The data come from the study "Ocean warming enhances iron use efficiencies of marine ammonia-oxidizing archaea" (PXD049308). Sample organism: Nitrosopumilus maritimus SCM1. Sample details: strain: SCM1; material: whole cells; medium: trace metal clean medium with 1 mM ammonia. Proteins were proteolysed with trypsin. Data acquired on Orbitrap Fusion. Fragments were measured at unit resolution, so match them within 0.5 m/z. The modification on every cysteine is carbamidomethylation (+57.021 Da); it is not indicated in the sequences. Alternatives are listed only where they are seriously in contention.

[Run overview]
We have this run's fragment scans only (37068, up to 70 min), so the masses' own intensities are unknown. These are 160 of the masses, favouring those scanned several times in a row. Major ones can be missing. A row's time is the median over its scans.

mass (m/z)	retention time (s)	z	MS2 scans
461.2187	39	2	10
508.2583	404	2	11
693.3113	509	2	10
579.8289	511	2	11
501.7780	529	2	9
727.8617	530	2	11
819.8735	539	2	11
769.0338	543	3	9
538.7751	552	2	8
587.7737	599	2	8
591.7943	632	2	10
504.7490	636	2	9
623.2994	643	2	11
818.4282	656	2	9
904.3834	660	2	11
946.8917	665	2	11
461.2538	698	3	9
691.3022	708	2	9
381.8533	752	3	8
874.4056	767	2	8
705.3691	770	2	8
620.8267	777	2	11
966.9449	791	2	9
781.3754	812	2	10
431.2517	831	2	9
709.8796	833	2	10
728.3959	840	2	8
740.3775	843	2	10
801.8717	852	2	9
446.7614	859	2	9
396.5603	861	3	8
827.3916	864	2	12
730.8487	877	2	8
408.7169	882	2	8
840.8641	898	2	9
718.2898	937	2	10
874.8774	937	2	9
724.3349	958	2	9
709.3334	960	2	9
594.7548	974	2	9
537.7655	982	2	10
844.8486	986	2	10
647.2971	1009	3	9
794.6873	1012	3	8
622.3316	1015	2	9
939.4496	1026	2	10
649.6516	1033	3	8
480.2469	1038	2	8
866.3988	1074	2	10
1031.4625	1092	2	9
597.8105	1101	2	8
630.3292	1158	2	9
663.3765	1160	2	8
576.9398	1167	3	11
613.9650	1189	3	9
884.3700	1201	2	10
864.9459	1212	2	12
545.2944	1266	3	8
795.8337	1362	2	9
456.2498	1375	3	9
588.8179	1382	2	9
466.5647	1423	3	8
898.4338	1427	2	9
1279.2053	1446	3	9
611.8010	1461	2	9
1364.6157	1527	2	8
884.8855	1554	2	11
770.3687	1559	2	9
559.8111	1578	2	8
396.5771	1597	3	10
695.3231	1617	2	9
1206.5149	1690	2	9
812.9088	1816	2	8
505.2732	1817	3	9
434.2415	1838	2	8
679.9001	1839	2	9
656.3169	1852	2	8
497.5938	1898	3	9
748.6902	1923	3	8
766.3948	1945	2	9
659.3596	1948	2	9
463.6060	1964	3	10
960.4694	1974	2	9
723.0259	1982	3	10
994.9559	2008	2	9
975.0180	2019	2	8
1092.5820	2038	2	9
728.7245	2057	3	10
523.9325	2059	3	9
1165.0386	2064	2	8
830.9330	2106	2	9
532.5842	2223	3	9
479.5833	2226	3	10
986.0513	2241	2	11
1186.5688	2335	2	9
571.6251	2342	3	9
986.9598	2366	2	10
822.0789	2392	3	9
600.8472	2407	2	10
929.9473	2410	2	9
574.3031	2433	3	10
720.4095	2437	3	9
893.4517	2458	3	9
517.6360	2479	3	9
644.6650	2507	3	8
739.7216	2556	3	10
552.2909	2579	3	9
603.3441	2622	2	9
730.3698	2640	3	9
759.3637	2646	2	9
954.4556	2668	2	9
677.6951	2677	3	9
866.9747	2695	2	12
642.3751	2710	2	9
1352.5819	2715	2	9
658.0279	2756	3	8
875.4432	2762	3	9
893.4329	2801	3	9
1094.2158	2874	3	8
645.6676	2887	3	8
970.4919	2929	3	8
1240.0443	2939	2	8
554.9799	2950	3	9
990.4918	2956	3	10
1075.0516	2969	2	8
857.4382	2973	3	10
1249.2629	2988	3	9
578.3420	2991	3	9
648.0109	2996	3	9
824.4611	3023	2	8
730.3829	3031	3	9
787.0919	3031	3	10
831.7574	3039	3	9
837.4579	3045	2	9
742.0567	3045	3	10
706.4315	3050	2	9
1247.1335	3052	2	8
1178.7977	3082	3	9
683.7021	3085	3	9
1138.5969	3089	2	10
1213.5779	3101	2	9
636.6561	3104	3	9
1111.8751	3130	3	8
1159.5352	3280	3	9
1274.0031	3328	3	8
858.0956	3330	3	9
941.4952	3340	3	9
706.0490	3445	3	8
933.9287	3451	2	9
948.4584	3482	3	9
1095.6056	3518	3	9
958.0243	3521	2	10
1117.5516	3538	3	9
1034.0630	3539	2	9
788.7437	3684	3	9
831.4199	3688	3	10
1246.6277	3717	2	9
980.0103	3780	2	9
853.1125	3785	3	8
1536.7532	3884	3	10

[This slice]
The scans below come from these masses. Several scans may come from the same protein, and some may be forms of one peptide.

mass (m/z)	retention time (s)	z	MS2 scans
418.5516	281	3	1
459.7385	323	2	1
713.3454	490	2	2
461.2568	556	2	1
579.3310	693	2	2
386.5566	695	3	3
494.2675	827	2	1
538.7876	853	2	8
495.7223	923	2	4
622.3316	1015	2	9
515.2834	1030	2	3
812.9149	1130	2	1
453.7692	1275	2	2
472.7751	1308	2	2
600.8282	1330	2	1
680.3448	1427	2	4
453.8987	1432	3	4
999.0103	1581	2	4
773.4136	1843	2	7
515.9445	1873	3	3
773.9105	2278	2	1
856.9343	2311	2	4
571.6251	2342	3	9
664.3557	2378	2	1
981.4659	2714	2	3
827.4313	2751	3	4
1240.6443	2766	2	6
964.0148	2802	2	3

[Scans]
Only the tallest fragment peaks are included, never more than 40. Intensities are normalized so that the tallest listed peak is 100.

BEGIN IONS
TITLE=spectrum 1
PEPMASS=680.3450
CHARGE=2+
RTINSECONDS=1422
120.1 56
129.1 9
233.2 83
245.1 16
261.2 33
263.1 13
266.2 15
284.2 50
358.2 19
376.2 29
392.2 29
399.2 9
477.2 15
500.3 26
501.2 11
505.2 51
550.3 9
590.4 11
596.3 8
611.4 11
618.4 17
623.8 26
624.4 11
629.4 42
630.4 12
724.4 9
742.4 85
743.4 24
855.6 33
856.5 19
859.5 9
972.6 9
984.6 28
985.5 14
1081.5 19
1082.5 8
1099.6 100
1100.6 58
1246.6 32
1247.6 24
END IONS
What each peak is:
y(2): 284.2
y(3): 399.2
y(4): 500.3
y(5): 629.4
y(6): 742.4
y(7): 855.6
y(8): 984.6
y(9): 1099.6
y(9)²⁺: 550.3
y(10): 1246.6
y(10)²⁺: 623.8
b(2): 261.2
b(3): 376.2
b(4): 505.2
b(5): 618.4
y(1)-H2O: 129.1
y(2)-H2O: 266.2
y(5)-H2O: 611.4
y(6)-H2O: 724.4
y(9)-H2O: 1081.5
b(3)-H2O: 358.2
a(2): 233.2
a(4): 477.2
a(5): 590.4
immonium F: 120.1
y(4) M+1: 501.2
y(5) M+1: 630.4
y(6) M+1: 743.4
y(7) M+1: 856.5
y(8) M+1: 985.5
y(9) M+1: 1100.6
y(10) M+1: 1247.6
First choice: IFDEIIETDHK
Est. probability: 99%
Other possibilities: none

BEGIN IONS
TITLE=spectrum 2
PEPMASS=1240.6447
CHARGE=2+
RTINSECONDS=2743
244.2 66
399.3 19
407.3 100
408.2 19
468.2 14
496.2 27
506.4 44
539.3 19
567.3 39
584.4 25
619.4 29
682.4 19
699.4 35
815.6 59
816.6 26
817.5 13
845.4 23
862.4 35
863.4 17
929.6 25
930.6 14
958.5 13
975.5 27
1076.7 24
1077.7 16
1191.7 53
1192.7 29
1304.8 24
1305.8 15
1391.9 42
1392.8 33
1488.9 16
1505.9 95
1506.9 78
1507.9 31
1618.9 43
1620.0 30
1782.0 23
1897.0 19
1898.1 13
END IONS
What each peak is:
y(2): 244.2
y(3): 407.3
y(4): 506.4
y(5): 619.4
y(7): 815.6
y(8): 929.6
y(9): 1076.7
y(10): 1191.7
y(11): 1304.8
y(12): 1391.9
y(13): 1505.9
y(14): 1618.9
y(15): 1782.0
y(16): 1897.0
b(4): 399.3
b(6): 584.4
b(7): 699.4
b(8): 862.4
b(9): 975.5
y(13)-NH3: 1488.9
b(5)-NH3: 496.2
b(6)-NH3: 567.3
b(7)-NH3: 682.4
b(8)-NH3: 845.4
b(9)-NH3: 958.5
y(3) M+1: 408.2
y(7) M+1: 816.6
b(8) M+1: 863.4
y(8) M+1: 930.6
y(9) M+1: 1077.7
y(10) M+1: 1192.7
y(11) M+1: 1305.8
y(12) M+1: 1392.8
y(13) M+1: 1506.9
y(14) M+1: 1620.0
y(16) M+1: 1898.1
First choice: LGVENADYINSIDFNPVIVYPK
Est. probability: 99%
Other possibilities: none

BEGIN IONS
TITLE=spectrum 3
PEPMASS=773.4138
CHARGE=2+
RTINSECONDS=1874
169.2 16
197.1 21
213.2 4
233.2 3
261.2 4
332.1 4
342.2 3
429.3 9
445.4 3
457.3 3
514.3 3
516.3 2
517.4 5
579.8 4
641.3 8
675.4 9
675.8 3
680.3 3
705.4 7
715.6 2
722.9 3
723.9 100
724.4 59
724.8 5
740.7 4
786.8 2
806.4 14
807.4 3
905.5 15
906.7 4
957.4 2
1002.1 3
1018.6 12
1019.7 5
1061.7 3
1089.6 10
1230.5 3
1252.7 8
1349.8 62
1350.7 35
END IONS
What each peak is:
y(7): 705.4
y(8): 806.4
y(9): 905.5
y(10): 1018.6
y(11): 1089.6
y(12): 1252.7
y(13): 1349.8
y(13)²⁺: 675.4
y(14)²⁺: 723.9
b(2): 197.1
b(4): 457.3
b(6): 641.3
a(2): 169.2
a(4): 429.3
y(8) M+1: 807.4
y(9) M+1: 906.7
y(10) M+1: 1019.7
y(13) M+1: 1350.7
First choice: VPPYALVTSAEEAAK
Est. probability: 99%
Other possibilities: none

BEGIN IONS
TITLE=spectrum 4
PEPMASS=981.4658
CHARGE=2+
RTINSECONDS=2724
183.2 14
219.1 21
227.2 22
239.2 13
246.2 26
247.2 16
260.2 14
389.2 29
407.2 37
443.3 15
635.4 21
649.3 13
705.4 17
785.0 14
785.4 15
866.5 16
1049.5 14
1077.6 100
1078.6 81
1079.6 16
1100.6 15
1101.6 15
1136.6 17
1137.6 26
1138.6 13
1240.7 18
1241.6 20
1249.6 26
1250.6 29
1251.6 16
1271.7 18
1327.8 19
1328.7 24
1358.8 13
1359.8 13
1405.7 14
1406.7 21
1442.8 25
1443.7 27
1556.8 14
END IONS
What each peak is:
y(2): 260.2
y(9): 1077.6
y(10): 1240.7
y(11): 1327.8
y(12): 1442.8
b(2): 247.2
b(3): 407.2
b(3)-H2O: 389.2
b(6)-NH3: 705.4
a(2): 219.1
b(5) or y(5): 635.4
y(9) M+1: 1078.6
y(12) M+1: 1443.7
First choice: FVCLDSYPETDFDLLK
Est. probability: 99%
Other possibilities: none

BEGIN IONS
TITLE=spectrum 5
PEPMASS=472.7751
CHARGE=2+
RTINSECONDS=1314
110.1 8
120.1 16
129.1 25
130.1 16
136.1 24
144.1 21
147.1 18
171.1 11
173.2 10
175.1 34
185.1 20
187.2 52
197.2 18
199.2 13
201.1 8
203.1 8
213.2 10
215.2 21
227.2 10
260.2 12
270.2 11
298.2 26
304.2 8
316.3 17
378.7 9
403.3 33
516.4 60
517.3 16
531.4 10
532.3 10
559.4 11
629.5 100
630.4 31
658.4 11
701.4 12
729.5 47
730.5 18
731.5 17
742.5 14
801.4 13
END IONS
What each peak is:
y(2): 304.2
y(3): 403.3
y(4): 516.4
y(5): 629.5
y(6): 742.5
b(2): 203.1
b(3): 316.3
b(2)-H2O: 185.1
b(3)-H2O: 298.2
y(1) or a(2): 175.1
y(4) M+1: 517.3
y(5) M+1: 630.4
First choice: DSILIVER
Est. probability: 99%
Other possibilities: none

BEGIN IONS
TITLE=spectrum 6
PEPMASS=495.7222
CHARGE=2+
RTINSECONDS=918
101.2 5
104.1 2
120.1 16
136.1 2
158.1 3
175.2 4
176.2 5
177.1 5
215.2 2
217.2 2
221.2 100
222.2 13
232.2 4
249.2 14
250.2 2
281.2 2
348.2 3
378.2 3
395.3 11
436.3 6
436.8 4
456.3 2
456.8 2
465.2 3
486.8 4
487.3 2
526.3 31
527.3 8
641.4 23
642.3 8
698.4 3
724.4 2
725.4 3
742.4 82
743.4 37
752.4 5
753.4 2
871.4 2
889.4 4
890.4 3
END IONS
What each peak is:
y(1): 175.2
y(2): 232.2
y(3): 395.3
y(4): 526.3
y(5): 641.4
y(6): 742.4
y(7): 889.4
b(2): 249.2
b(4): 465.2
y(1)-NH3: 158.1
y(2)-NH3: 215.2
y(3)-NH3: 378.2
y(6)-H2O: 724.4
y(6)-NH3: 725.4
y(7)-H2O: 871.4
y(7)-H2O²⁺: 436.3
a(2): 221.2
p-H2O²⁺: 486.8
immonium M: 104.1
immonium F: 120.1
immonium Y: 136.1
y(4) M+1: 527.3
y(5) M+1: 642.3
y(6) M+1: 743.4
First choice: TFTDMYGR
Est. probability: 99%
Other possibilities: none

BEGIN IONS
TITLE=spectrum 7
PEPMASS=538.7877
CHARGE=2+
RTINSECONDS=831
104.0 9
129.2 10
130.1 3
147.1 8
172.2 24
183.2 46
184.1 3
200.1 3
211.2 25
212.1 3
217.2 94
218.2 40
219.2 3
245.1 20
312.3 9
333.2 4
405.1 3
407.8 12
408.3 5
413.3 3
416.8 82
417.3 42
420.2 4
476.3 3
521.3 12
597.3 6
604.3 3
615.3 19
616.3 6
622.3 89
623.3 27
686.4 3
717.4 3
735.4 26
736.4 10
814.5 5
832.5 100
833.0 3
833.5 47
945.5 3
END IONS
What each peak is:
y(1): 147.1
y(3): 333.2
y(4): 420.2
y(5): 521.3
y(6): 622.3
y(7): 735.4
y(8): 832.5
y(8)²⁺: 416.8
y(9): 945.5
b(2): 245.1
y(1)-H2O: 129.2
y(2)-H2O: 200.1
y(6)-H2O: 604.3
y(7)-H2O: 717.4
y(8)-H2O: 814.5
y(8)-H2O²⁺: 407.8
a(2): 217.2
y(6) M+1: 623.3
y(7) M+1: 736.4
First choice: MLPITTSDAK
Est. probability: 99%
Other possibilities: none

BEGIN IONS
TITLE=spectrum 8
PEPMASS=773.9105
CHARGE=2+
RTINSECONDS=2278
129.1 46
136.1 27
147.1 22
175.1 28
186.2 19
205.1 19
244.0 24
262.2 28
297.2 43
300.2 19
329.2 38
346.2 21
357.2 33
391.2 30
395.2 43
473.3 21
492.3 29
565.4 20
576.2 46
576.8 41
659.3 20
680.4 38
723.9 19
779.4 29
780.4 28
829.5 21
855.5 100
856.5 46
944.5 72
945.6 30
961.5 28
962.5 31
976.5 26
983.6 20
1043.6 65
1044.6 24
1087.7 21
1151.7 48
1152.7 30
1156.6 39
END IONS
What each peak is:
y(1): 147.1
y(4): 473.3
y(7): 829.5
y(8): 944.5
y(9): 1043.6
y(10): 1156.6
b(2): 205.1
b(3): 262.2
b(4): 391.2
b(9): 961.5
y(1)-H2O: 129.1
b(3)-H2O: 244.0
y(8) M+1: 945.6
y(9) M+1: 1044.6
First choice: FGGELVDENILNVK
Est. probability: 99%
Other possibilities: none

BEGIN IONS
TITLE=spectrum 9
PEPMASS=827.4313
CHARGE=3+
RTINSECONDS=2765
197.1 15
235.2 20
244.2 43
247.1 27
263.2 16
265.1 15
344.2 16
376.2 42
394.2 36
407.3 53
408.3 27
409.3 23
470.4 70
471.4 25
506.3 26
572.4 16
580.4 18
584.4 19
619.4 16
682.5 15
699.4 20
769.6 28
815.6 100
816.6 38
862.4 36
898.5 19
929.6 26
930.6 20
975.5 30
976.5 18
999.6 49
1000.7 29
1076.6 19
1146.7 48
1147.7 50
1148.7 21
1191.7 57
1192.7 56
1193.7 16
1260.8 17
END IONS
The same neutral mass as scan 2, in a different charge state and at about the same time. The peaks in common include that scan's y(2), y(3), y(4), y(5), y(7), y(8), y(9) and y(10).
What each peak is:
y(2): 244.2
y(3): 407.3
y(4): 506.3
y(5): 619.4
y(7): 815.6
y(8): 929.6
y(9): 1076.6
y(10): 1191.7
b(6): 584.4
b(7): 699.4
b(8): 862.4
b(9): 975.5
y(20)-H2O²⁺: 1146.7
y(7) M+1: 816.6
y(8) M+1: 930.6
b(9) M+1: 976.5
First choice: LGVENADYINSIDFNPVIVYPK
Est. probability: 99%
Other possibilities: none

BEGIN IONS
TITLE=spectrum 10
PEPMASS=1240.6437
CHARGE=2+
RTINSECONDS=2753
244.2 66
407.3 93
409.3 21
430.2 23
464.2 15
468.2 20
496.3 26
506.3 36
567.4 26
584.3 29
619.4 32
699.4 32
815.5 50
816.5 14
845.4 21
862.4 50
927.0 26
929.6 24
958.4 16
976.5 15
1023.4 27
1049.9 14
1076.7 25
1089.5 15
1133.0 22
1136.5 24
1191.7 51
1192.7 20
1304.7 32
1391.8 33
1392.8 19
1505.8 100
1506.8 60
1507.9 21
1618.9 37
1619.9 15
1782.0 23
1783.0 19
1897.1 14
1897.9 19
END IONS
Same neutral mass as scan 9, in a different charge state and at about the same time. The peaks in common include that scan's y(2), y(3), y(4), y(5), y(7), y(8), y(9) and y(10).
What each peak is:
y(2): 244.2
y(3): 407.3
y(4): 506.3
y(5): 619.4
y(7): 815.5
y(8): 929.6
y(9): 1076.7
y(10): 1191.7
y(11): 1304.7
y(12): 1391.8
y(13): 1505.8
y(14): 1618.9
y(15): 1782.0
y(16): 1897.1
b(6): 584.3
b(7): 699.4
b(8): 862.4
b(10): 1089.5
b(5)-NH3: 496.3
b(6)-NH3: 567.4
b(8)-NH3: 845.4
b(9)-NH3: 958.4
y(7) M+1: 816.5
y(10) M+1: 1192.7
y(12) M+1: 1392.8
y(13) M+1: 1506.8
y(14) M+1: 1619.9
y(15) M+1: 1783.0
y(16) M+1: 1897.9
First choice: LGVENADYINSIDFNPVIVYPK
Est. probability: 99%
Other possibilities: none

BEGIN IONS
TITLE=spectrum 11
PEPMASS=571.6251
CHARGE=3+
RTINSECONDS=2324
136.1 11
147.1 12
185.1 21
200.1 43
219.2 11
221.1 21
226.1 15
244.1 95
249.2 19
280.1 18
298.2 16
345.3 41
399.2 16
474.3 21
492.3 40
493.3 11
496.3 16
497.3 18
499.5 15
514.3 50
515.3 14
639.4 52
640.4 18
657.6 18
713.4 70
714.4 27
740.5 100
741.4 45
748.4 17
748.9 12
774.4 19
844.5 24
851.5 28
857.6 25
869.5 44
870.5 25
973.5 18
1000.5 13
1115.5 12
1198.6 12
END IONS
What each peak is:
y(1): 147.1
y(2): 244.1
y(3): 345.3
y(4): 492.3
y(5): 639.4
y(6): 740.5
y(7): 869.5
y(8): 1000.5
y(9): 1115.5
b(2): 200.1
b(5): 497.3
b(5)²⁺: 249.2
b(7): 713.4
b(8): 844.5
b(9): 973.5
y(2)-H2O: 226.1
y(4)-H2O: 474.3
y(7)-H2O: 851.5
y(10)-H2O: 1198.6
y(13)-H2O²⁺: 748.4
b(3)-NH3: 280.1
y(4) M+1: 493.3
y(5) M+1: 640.4
b(7) M+1: 714.4
y(6) M+1: 741.4
y(7) M+1: 870.5
First choice: AKPSITDMETFFTPK
Est. probability: 99%
Other possibilities: none

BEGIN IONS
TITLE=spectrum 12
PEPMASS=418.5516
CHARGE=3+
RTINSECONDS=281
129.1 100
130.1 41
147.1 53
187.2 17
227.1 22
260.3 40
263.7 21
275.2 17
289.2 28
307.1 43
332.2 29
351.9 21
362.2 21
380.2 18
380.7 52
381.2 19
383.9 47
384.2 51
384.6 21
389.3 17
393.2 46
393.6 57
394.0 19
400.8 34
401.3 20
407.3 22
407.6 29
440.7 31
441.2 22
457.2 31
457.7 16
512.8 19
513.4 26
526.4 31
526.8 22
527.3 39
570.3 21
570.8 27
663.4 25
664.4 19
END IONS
What each peak is:
y(1): 147.1
y(2): 260.3
y(3): 389.3
y(4): 526.4
y(4)²⁺: 263.7
y(5): 663.4
y(6)²⁺: 400.8
y(7)²⁺: 457.2
y(9)²⁺: 570.3
y(9)³⁺: 380.7
y(1)-H2O: 129.1
y(8)-H2O²⁺: 512.8
y(5)²⁺ or b(8)³⁺: 332.2
First choice: NPELHHHEIK
Est. probability: 99%
Other possibilities: none

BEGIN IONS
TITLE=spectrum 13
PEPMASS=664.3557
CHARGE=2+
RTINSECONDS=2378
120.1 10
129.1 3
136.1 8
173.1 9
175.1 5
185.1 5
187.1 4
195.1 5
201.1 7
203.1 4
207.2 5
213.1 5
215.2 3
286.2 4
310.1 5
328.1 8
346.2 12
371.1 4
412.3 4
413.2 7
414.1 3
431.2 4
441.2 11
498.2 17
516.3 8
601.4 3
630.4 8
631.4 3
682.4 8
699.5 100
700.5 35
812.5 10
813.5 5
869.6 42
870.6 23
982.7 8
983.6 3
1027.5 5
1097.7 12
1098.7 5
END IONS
What each peak is:
y(1): 175.1
y(5): 699.5
y(6): 812.5
y(7): 869.6
y(8): 982.7
y(9): 1097.7
b(3): 346.2
b(5): 516.3
y(5)-NH3: 682.4
b(2)-H2O: 213.1
b(3)-H2O: 328.1
b(4)-H2O: 441.2
b(5)-H2O: 498.2
a(2): 203.1
a(4): 431.2
a(6): 601.4
y(5) M+1: 700.5
y(6) M+1: 813.5
y(7) M+1: 870.6
y(8) M+1: 983.6
y(9) M+1: 1098.7
First choice: ETDLGIPQWIR
Est. probability: 99%
Other possibilities: none

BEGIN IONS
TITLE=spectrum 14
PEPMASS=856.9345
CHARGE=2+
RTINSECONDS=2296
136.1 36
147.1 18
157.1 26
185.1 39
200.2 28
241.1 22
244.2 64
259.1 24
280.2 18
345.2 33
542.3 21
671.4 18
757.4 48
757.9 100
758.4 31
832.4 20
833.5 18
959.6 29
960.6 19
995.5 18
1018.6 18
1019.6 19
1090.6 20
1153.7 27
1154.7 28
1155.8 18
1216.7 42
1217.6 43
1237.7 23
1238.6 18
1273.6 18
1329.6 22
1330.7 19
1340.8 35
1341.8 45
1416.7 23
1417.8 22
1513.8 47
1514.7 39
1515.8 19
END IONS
Same neutral mass as scan 11, at another charge and at about the same time. Shared peaks include that scan's b(2), y(1), y(2) and y(3).
What each peak is:
y(1): 147.1
y(2): 244.2
y(3): 345.2
y(10): 1216.7
y(11): 1329.6
y(12): 1416.7
y(13): 1513.8
y(13)²⁺: 757.4
b(2): 200.2
b(3)-NH3: 280.2
y(11) M+1: 1330.7
y(12) M+1: 1417.8
y(13) M+1: 1514.7
First choice: AKPSITDMETFFTPK
Est. probability: 99%
Other possibilities: none

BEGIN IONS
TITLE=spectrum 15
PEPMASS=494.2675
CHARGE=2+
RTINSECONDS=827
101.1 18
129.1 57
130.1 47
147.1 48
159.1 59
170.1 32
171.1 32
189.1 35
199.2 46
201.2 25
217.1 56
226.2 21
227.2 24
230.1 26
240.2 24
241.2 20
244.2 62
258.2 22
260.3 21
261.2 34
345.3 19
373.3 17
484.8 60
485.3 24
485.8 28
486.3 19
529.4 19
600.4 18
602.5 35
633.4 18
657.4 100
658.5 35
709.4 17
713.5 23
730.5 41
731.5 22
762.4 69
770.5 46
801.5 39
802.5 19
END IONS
What each peak is:
y(1): 147.1
y(2): 261.2
y(5): 602.5
y(6): 730.5
y(7): 801.5
b(2): 258.2
y(1)-H2O: 129.1
y(6)-NH3: 713.5
b(2)-H2O: 240.2
b(6)-H2O: 709.4
a(2): 230.1
a(5): 600.4
p-H2O²⁺: 484.8
y(6) M+1: 731.5
y(7) M+1: 802.5
First choice: WAQELVNK
Est. probability: 99%
Other possibilities: none

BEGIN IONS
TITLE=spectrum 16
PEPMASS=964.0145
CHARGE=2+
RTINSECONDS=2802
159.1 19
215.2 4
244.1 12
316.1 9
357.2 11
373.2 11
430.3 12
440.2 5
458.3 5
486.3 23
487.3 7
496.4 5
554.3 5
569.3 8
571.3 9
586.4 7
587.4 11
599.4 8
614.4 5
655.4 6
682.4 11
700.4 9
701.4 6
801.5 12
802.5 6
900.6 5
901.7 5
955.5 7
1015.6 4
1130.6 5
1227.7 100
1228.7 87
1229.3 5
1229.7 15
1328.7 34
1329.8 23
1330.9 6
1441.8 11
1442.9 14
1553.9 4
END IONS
What each peak is:
y(3): 373.2
y(4): 430.3
y(6): 586.4
y(8): 801.5
y(9): 900.6
y(10): 1015.6
y(11): 1130.6
y(12): 1227.7
y(12)²⁺: 614.4
y(13): 1328.7
y(14): 1441.8
b(3): 357.2
b(4): 486.3
b(5): 599.4
b(6): 700.4
y(6)-NH3: 569.3
y(15)-NH3: 1553.9
b(6)-H2O: 682.4
a(4): 458.3
a(5): 571.3
immonium W: 159.1
b(4) M+1: 487.3
y(8) M+1: 802.5
y(12) M+1: 1228.7
y(13) M+1: 1329.8
First choice: LGWELTPDDVSQGVGLLK
Est. probability: 99%
Other possibilities: none

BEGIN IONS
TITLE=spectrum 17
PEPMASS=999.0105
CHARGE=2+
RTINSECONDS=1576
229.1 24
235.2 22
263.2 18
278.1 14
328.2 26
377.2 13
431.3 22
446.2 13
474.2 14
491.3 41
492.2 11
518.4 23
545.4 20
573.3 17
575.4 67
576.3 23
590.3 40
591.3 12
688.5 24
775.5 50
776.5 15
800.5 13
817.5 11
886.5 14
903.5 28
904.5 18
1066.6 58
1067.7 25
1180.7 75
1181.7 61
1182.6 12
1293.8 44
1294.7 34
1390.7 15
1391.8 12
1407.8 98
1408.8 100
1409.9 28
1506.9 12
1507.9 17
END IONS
What each peak is:
y(5): 431.3
y(6): 518.4
y(7): 575.4
y(8): 688.5
y(9): 775.5
y(10): 903.5
y(11): 1066.6
y(12): 1180.7
y(13): 1293.8
y(14): 1407.8
y(15): 1506.9
b(2): 263.2
b(3): 377.2
b(4): 491.3
b(5): 590.3
b(7): 817.5
y(10)-NH3: 886.5
y(14)-NH3: 1390.7
b(4)-NH3: 474.2
b(5)-NH3: 573.3
b(7)-NH3: 800.5
a(2): 235.2
b(4) M+1: 492.2
y(7) M+1: 576.3
b(5) M+1: 591.3
y(9) M+1: 776.5
y(10) M+1: 904.5
y(11) M+1: 1067.7
y(12) M+1: 1181.7
y(13) M+1: 1294.7
y(14)-NH3 M+1: 1391.8
y(14) M+1: 1408.8
First choice: VYNNVNLNYQSIGSGGGIK
Est. probability: 99%
Other possibilities: none

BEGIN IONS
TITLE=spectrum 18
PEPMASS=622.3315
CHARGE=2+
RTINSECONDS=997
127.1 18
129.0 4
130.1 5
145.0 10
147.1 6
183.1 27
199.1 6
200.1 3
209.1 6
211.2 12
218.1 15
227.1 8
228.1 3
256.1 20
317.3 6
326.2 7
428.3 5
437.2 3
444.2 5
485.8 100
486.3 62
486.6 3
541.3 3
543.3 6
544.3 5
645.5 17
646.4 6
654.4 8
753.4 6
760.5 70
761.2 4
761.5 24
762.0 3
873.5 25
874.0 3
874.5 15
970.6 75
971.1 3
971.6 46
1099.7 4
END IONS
What each peak is:
y(1): 147.1
y(2): 218.1
y(3): 317.3
y(6): 645.5
y(7): 760.5
y(8): 873.5
y(8)²⁺: 437.2
y(9): 970.6
y(9)²⁺: 485.8
y(10): 1099.7
b(2): 145.0
y(1)-NH3: 130.1
y(8)-H2O²⁺: 428.3
b(2)-H2O: 127.1
b(3)-H2O: 256.1
y(6) M+1: 646.4
First choice: GSEPIDTNLVAK
Est. probability: 99%
Other possibilities: none

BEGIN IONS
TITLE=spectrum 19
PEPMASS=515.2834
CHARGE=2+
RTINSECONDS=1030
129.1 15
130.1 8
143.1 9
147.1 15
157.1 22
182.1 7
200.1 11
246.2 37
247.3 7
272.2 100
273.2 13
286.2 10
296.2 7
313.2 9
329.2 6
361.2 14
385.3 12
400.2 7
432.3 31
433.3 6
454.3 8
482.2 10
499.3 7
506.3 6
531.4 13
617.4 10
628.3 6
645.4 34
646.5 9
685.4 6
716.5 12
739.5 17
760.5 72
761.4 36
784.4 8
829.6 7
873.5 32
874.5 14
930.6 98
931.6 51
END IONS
What each peak is:
y(1): 147.1
y(2): 246.2
y(3): 361.2
y(4): 432.3
y(5): 531.4
y(6): 645.4
y(7): 760.5
y(8): 873.5
y(9): 930.6
b(2): 157.1
b(4): 385.3
b(5): 499.3
b(8): 784.4
y(6)-NH3: 628.3
b(5)-NH3: 482.2
a(2) or y(1)-H2O: 129.1
p-H2O²⁺: 506.3
y(4) M+1: 433.3
y(6) M+1: 646.5
y(7) M+1: 761.4
y(8) M+1: 874.5
y(9) M+1: 931.6
First choice: VGLDNVADVK
Est. probability: 99%
Other possibilities: none

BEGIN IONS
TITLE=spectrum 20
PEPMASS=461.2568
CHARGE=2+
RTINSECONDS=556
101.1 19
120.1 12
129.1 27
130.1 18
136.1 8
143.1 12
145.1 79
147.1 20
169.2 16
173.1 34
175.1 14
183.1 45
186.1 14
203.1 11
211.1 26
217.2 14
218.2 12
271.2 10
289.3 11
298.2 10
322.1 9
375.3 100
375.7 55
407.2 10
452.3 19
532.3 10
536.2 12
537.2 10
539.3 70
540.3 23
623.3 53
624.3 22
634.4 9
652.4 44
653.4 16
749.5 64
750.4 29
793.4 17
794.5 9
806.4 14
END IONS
What each peak is:
y(1): 147.1
y(2): 218.2
y(3): 289.3
y(5): 539.3
y(6): 652.4
y(7): 749.5
y(7)²⁺: 375.3
b(2): 173.1
y(1)-H2O: 129.1
y(3)-H2O: 271.2
y(6)-H2O: 634.4
a(2): 145.1
immonium Y: 136.1
y(5) M+1: 540.3
y(6) M+1: 653.4
y(7) M+1: 750.4
First choice: TAPLSYAAK
Est. probability: 99%
Other possibilities: none

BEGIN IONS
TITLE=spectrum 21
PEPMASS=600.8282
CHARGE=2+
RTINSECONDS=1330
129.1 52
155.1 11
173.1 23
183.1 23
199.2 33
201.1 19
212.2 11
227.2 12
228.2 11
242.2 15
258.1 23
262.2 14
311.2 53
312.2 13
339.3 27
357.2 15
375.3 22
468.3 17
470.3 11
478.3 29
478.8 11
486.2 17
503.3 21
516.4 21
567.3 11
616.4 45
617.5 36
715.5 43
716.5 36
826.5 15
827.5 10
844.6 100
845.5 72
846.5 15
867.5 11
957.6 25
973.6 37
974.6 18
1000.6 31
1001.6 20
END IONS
What each peak is:
y(2): 262.2
y(3): 375.3
y(4): 503.3
y(5): 616.4
y(6): 715.5
y(7): 844.6
y(9): 1000.6
b(2): 201.1
b(3): 258.1
b(4): 357.2
b(5): 486.2
b(8): 826.5
y(1)-H2O: 129.1
b(2)-H2O: 183.1
b(4)-H2O: 339.3
b(5)-H2O: 468.3
b(6)-H2O: 567.3
a(2): 173.1
y(9) M+1: 1001.6
First choice: EAGVEVIQLDK
Est. probability: 99%
Other possibilities: none

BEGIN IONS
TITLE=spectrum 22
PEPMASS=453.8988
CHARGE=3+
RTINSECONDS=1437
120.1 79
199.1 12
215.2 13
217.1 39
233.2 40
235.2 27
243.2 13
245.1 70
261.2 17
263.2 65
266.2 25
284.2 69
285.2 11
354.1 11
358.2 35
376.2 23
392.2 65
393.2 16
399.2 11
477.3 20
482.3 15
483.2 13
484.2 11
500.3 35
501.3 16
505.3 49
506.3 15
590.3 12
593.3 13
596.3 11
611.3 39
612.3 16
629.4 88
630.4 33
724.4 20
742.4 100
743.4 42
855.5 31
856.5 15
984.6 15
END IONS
The same neutral mass as scan 1, in a different charge state and at about the same time. Shared peaks include that scan's b(4), y(2), y(3), y(4), y(5), y(6), y(7) and y(8).
What each peak is:
y(2): 284.2
y(3): 399.2
y(4): 500.3
y(5): 629.4
y(6): 742.4
y(7): 855.5
y(8): 984.6
b(2): 261.2
b(3): 376.2
b(4): 505.3
y(2)-H2O: 266.2
y(4)-H2O: 482.3
y(6)-H2O: 724.4
b(2)-H2O: 243.2
b(3)-H2O: 358.2
a(2): 233.2
a(4): 477.3
immonium F: 120.1
y(4) M+1: 501.3
b(4) M+1: 506.3
y(5) M+1: 630.4
y(6) M+1: 743.4
y(7) M+1: 856.5
First choice: IFDEIIETDHK
Est. probability: 99%
Other possibilities: none

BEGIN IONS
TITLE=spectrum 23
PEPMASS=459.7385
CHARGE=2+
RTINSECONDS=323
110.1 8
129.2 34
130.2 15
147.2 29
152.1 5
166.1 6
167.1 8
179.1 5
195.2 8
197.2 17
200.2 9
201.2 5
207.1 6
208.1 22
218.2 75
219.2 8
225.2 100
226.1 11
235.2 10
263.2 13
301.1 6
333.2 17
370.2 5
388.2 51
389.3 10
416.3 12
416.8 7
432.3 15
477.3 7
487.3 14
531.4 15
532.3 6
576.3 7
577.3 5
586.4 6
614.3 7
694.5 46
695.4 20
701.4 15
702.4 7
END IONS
What each peak is:
y(1): 147.2
y(2): 218.2
y(3): 333.2
y(4): 432.3
y(5): 531.4
y(6): 694.5
y(7)²⁺: 416.3
b(2): 225.2
b(3): 388.2
b(4): 487.3
b(5): 586.4
b(6): 701.4
y(1)-H2O: 129.2
y(2)-H2O: 200.2
b(2)-H2O: 207.1
b(3)-H2O: 370.2
a(2): 197.2
immonium H: 110.1
b(3) M+1: 389.3
y(5) M+1: 532.3
y(6) M+1: 695.4
b(6) M+1: 702.4
First choice: SHYVVDAK
Est. probability: 99%
Other possibilities: none

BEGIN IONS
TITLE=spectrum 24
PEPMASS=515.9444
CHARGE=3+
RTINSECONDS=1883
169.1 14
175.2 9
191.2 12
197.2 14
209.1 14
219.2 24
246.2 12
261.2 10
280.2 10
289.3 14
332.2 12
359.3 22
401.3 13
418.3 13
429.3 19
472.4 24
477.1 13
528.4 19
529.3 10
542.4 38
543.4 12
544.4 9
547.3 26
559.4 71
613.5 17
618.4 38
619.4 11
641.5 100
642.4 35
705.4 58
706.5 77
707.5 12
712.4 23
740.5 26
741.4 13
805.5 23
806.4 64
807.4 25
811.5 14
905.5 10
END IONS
Same neutral mass as scan 3, in a different charge state and at about the same time. Recurring here: scan 3's b(2), b(6), y(7), y(8) and y(9).
What each peak is:
y(3): 289.3
y(4): 418.3
y(5): 547.3
y(6): 618.4
y(7): 705.4
y(8): 806.4
y(9): 905.5
b(2): 197.2
b(5): 528.4
b(6): 641.5
b(7): 740.5
y(4)-NH3: 401.3
a(2): 169.1
a(4): 429.3
a(6): 613.5
y(6) M+1: 619.4
b(6) M+1: 642.4
b(7) M+1: 741.4
y(8) M+1: 807.4
First choice: VPPYALVTSAEEAAK
Est. probability: 99%
Other possibilities: none

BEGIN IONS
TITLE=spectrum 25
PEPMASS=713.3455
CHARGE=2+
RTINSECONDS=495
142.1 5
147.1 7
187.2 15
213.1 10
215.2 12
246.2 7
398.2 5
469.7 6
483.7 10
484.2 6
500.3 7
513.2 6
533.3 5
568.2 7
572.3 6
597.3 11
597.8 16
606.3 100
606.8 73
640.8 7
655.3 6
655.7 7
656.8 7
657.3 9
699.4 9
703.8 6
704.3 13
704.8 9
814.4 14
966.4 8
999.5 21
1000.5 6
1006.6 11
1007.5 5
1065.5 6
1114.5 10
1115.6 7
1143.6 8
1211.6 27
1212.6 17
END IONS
What each peak is:
y(1): 147.1
y(2): 246.2
y(5): 568.2
y(6): 699.4
y(7): 814.4
y(9): 999.5
y(9)²⁺: 500.3
y(10): 1114.5
y(11): 1211.6
y(11)²⁺: 606.3
y(12)²⁺: 657.3
b(2): 215.2
b(5): 484.2
y(11)-H2O²⁺: 597.3
a(2): 187.2
p-H2O²⁺: 704.3
y(9) M+1: 1000.5
y(10) M+1: 1115.6
y(11) M+1: 1212.6
First choice: LTPDGQDMANHVK
Est. probability: 99%
Other possibilities: none

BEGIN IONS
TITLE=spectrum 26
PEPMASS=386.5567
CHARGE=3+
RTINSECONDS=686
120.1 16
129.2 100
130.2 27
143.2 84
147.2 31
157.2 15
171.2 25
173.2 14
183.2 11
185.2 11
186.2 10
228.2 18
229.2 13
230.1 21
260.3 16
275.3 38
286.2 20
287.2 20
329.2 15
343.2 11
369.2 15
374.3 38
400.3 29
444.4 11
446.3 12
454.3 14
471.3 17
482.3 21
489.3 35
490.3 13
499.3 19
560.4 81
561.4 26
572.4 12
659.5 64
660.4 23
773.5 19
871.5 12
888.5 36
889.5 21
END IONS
Relative to scan 19, the neutral mass is about 128.10 Da heavier. Recurring here: scan 19's b(2), b(5) and y(1). Shifted by that mass: scan 19's y(2) to 374.3 (y(3) here), y(3) to 489.3 (y(4) here), y(4) to 560.4 (y(5) here), y(5) to 659.5 (y(6) here), y(6) to 773.5 (y(7) here).
What each peak is:
y(1): 147.2
y(2): 275.3
y(3): 374.3
y(4): 489.3
y(5): 560.4
y(6): 659.5
y(7): 773.5
y(8): 888.5
b(2): 157.2
b(5): 499.3
y(4)-H2O: 471.3
y(8)-NH3: 871.5
b(5)-NH3: 482.3
a(2) or y(1)-H2O: 129.2
y(4) M+1: 490.3
y(5) M+1: 561.4
y(6) M+1: 660.4
y(8) M+1: 889.5
First choice: VGLDNVADVKK
Est. probability: 99%
Other possibilities: none

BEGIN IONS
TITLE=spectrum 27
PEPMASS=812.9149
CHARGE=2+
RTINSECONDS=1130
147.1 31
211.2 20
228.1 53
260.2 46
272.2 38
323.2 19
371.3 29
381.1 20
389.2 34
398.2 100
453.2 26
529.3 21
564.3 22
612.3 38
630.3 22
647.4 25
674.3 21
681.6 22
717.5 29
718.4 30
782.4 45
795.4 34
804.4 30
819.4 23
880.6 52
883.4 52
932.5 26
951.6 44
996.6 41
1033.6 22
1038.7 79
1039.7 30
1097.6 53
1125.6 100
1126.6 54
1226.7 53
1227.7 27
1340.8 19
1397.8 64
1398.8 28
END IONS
What each peak is:
y(1): 147.1
y(2): 260.2
y(3): 389.2
y(6): 717.5
y(7): 880.6
y(8): 951.6
y(9): 1038.7
y(10): 1125.6
y(11): 1226.7
y(12): 1340.8
y(13): 1397.8
b(2): 228.1
b(7): 674.3
b(2)-NH3: 211.2
b(4)-H2O: 381.1
a(4) or y(3)-H2O: 371.3
y(9) M+1: 1039.7
y(10) M+1: 1126.6
y(11) M+1: 1227.7
y(13) M+1: 1398.8
First choice: INGNTSSAYNTIEIK
Est. probability: 99%
Other possibilities: none

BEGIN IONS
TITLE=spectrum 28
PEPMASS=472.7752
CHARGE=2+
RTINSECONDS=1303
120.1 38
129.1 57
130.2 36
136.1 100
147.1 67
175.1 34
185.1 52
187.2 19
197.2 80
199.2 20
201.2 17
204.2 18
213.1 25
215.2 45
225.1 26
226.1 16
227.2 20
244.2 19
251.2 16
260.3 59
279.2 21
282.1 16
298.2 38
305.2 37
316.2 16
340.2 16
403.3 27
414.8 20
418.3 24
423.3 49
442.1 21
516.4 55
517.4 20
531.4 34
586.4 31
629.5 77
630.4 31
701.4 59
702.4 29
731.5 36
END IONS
The same precursor as scan 5 and at about the same time. Shared peaks include that scan's b(3), y(3), y(4) and y(5).
What each peak is:
y(3): 403.3
y(4): 516.4
y(5): 629.5
b(3): 316.2
b(2)-H2O: 185.1
b(3)-H2O: 298.2
y(1) or a(2): 175.1
y(4) M+1: 517.4
y(5) M+1: 630.4
First choice: DSILIVER
Est. probability: 99%
Other possibilities: none

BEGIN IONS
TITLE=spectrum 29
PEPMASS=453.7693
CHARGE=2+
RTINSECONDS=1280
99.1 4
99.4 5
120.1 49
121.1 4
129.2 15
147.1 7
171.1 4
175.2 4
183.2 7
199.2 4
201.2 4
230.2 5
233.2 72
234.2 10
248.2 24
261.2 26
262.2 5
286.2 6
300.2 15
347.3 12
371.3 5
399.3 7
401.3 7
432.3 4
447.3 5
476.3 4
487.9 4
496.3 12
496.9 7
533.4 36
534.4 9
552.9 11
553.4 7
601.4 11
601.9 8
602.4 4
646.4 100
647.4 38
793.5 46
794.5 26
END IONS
What each peak is:
y(1): 147.1
y(2): 248.2
y(3): 347.3
y(4): 476.3
y(5): 533.4
y(6): 646.4
y(7): 793.5
b(2): 261.2
y(1)-H2O: 129.2
y(2)-H2O: 230.2
a(2): 233.2
immonium F: 120.1
y(5) M+1: 534.4
y(6) M+1: 647.4
y(7) M+1: 794.5
First choice: IFLGEVTK
Est. probability: 99%
Other possibilities: none

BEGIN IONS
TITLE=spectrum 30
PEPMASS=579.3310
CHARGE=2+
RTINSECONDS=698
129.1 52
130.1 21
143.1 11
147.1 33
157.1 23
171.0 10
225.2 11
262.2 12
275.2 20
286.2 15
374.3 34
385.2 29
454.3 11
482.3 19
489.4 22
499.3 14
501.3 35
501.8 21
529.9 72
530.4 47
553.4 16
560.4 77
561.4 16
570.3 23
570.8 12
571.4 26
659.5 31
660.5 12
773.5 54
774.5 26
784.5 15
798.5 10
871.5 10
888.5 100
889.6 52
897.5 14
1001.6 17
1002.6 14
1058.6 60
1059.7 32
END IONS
The same neutral mass as scan 26, in a different charge state and at about the same time. The peaks in common include that scan's y(1), y(2), y(3), y(4), y(5), y(6), y(7) and y(8).
What each peak is:
y(1): 147.1
y(2): 275.2
y(3): 374.3
y(4): 489.4
y(5): 560.4
y(6): 659.5
y(7): 773.5
y(8): 888.5
y(9): 1001.6
y(9)²⁺: 501.3
y(10): 1058.6
y(10)²⁺: 529.9
b(2): 157.1
b(4): 385.2
b(5): 499.3
b(8): 784.5
y(8)-NH3: 871.5
b(5)-NH3: 482.3
a(2): 129.1
y(5) M+1: 561.4
y(6) M+1: 660.5
y(7) M+1: 774.5
y(8) M+1: 889.6
y(9) M+1: 1002.6
y(10) M+1: 1059.7
First choice: VGLDNVADVKK
Est. probability: 99%
Other possibilities: none

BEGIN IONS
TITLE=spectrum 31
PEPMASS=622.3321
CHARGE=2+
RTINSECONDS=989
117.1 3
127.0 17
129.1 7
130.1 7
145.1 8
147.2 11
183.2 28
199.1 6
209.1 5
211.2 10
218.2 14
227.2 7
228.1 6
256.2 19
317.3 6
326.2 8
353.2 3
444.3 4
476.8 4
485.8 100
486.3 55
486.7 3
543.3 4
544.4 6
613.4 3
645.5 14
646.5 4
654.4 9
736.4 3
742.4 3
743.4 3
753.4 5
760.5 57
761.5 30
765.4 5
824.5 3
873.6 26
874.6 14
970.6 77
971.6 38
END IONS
The same precursor as scan 18 and at about the same time. Recurring here: that scan's y(1), y(2), y(3), y(6), y(7), y(8), y(9) and y(9)²⁺.
What each peak is:
y(1): 147.2
y(2): 218.2
y(3): 317.3
y(5): 544.4
y(6): 645.5
y(7): 760.5
y(8): 873.6
y(9): 970.6
y(9)²⁺: 485.8
b(2): 145.1
y(1)-H2O: 129.1
y(1)-NH3: 130.1
y(7)-H2O: 742.4
y(7)-NH3: 743.4
y(9)-H2O²⁺: 476.8
b(2)-H2O: 127.0
b(3)-H2O: 256.2
b(4)-H2O: 353.2
a(2): 117.1
p-H2O²⁺: 613.4
y(6) M+1: 646.5
y(7) M+1: 761.5
y(8) M+1: 874.6
y(9) M+1: 971.6
First choice: GSEPIDTNLVAK
Est. probability: 99%
Other possibilities: none

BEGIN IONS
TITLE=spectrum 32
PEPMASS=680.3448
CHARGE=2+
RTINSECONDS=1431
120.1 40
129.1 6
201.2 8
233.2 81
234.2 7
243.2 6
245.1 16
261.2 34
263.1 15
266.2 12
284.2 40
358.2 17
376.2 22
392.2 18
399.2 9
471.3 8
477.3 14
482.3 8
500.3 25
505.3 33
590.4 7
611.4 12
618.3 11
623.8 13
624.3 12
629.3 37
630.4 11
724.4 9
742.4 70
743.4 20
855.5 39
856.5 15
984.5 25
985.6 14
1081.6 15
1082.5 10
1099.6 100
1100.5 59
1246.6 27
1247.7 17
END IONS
The same precursor as scan 1 and at about the same time. Shared peaks include that scan's y(4), y(5), y(6), y(7), y(8), y(9), y(10) and y(10)²⁺.
What each peak is:
y(2): 284.2
y(3): 399.2
y(4): 500.3
y(5): 629.3
y(6): 742.4
y(7): 855.5
y(8): 984.5
y(9): 1099.6
y(10): 1246.6
y(10)²⁺: 623.8
b(2): 261.2
b(3): 376.2
b(4): 505.3
b(5): 618.3
y(1)-H2O: 129.1
y(2)-H2O: 266.2
y(4)-H2O: 482.3
y(5)-H2O: 611.4
y(6)-H2O: 724.4
y(9)-H2O: 1081.6
b(2)-H2O: 243.2
b(3)-H2O: 358.2
a(2): 233.2
a(4): 477.3
a(5): 590.4
immonium F: 120.1
y(5) M+1: 630.4
y(6) M+1: 743.4
y(7) M+1: 856.5
y(8) M+1: 985.6
y(9) M+1: 1100.5
y(10) M+1: 1247.7
First choice: IFDEIIETDHK
Est. probability: 99%
Other possibilities: none

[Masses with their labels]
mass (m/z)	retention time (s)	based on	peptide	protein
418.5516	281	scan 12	NPELHHHEIK	Peptidase S8 and S53 subtilisin kexin sedolisin (A9A590)
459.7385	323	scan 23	SHYVVDAK	Nmar_1309
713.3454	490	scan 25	LTPDGQDMANHVK	Antitoxin SocA-like Panacea domain-containing protein (A9A5V2)
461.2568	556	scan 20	TAPLSYAAK	Antitoxin SocA-like Panacea domain-containing protein (A9A5V2)
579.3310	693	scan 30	VGLDNVADVKK	Nmar_1309
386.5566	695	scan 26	VGLDNVADVKK	Nmar_1309
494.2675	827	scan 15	WAQELVNK	CMP/dCMP deaminase zinc-binding (A9A2D2)
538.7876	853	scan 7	MLPITTSDAK	Nmar_1309
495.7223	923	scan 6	TFTDMYGR	Nmar_1309
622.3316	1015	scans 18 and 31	GSEPIDTNLVAK	Nmar_1309
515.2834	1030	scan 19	VGLDNVADVK	Nmar_1309
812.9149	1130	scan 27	INGNTSSAYNTIEIK	Peptidase S8 and S53 subtilisin kexin sedolisin (A9A590)
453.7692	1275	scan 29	IFLGEVTK	Phosphate ABC transporter, periplasmic phosphate-binding protein (A9A189)
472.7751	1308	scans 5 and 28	DSILIVER	Peptidase S8 and S53 subtilisin kexin sedolisin (A9A590)
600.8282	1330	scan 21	EAGVEVIQLDK	CMP/dCMP deaminase zinc-binding (A9A2D2)
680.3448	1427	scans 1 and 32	IFDEIIETDHK	Nmar_1309
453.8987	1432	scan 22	IFDEIIETDHK	Nmar_1309
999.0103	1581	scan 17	VYNNVNLNYQSIGSGGGIK	Phosphate ABC transporter, periplasmic phosphate-binding protein (A9A189)
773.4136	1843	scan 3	VPPYALVTSAEEAAK	Nmar_1309
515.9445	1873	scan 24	VPPYALVTSAEEAAK	Nmar_1309
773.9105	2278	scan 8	FGGELVDENILNVK	Peptidase S8 and S53 subtilisin kexin sedolisin (A9A590)
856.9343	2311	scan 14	AKPSITDMETFFTPK	Nmar_1309
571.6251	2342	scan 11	AKPSITDMETFFTPK	Nmar_1309
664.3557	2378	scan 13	ETDLGIPQWIR	Phosphate ABC transporter, periplasmic phosphate-binding protein (A9A189)
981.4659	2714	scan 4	FVCLDSYPETDFDLLK	CMP/dCMP deaminase zinc-binding (A9A2D2)
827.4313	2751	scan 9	LGVENADYINSIDFNPVIVYPK	Nmar_1309
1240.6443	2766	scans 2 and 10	LGVENADYINSIDFNPVIVYPK	Nmar_1309
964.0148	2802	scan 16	LGWELTPDDVSQGVGLLK	Antitoxin SocA-like Panacea domain-containing protein (A9A5V2)

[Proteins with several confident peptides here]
- Scans 1, 2, 3, 6, 7, 9, 10, 11, 14, 18, 19, 22, 23, 24, 26, 30, 31 and 32: 10 peptides of 3-hydroxypropionate--CoA ligase [ADP-forming] (Nmar_1309, A9A2G6). These scans cover residues 7-17, 35-49, 78-96, 153-162, 179-190, 198-227 and 242-256 of its 705 residues.
- Scans 4, 15 and 21: 3 peptides of CMP/dCMP deaminase zinc-binding (Nmar_0947, A9A2D2). These scans cover residues 157-183 and 189-196 of its 200 residues.
- Scans 5, 8, 12, 27 and 28: 4 peptides of Peptidase S8 and S53 subtilisin kexin sedolisin (Nmar_0393, A9A590). These scans cover residues 252-259, 403-412, 496-509 and 609-623 of its 660 residues.
- Scans 13, 17 and 29: 3 peptides of Phosphate ABC transporter, periplasmic phosphate-binding protein (Nmar_0479, A9A189). These scans cover residues 62-80, 141-148 and 376-386 of its 417 residues.
- Scans 16, 20 and 25: 3 peptides of Antitoxin SocA-like Panacea domain-containing protein (Nmar_1211, A9A5V2). These scans cover residues 85-97, 122-130 and 157-174 of its 184 residues.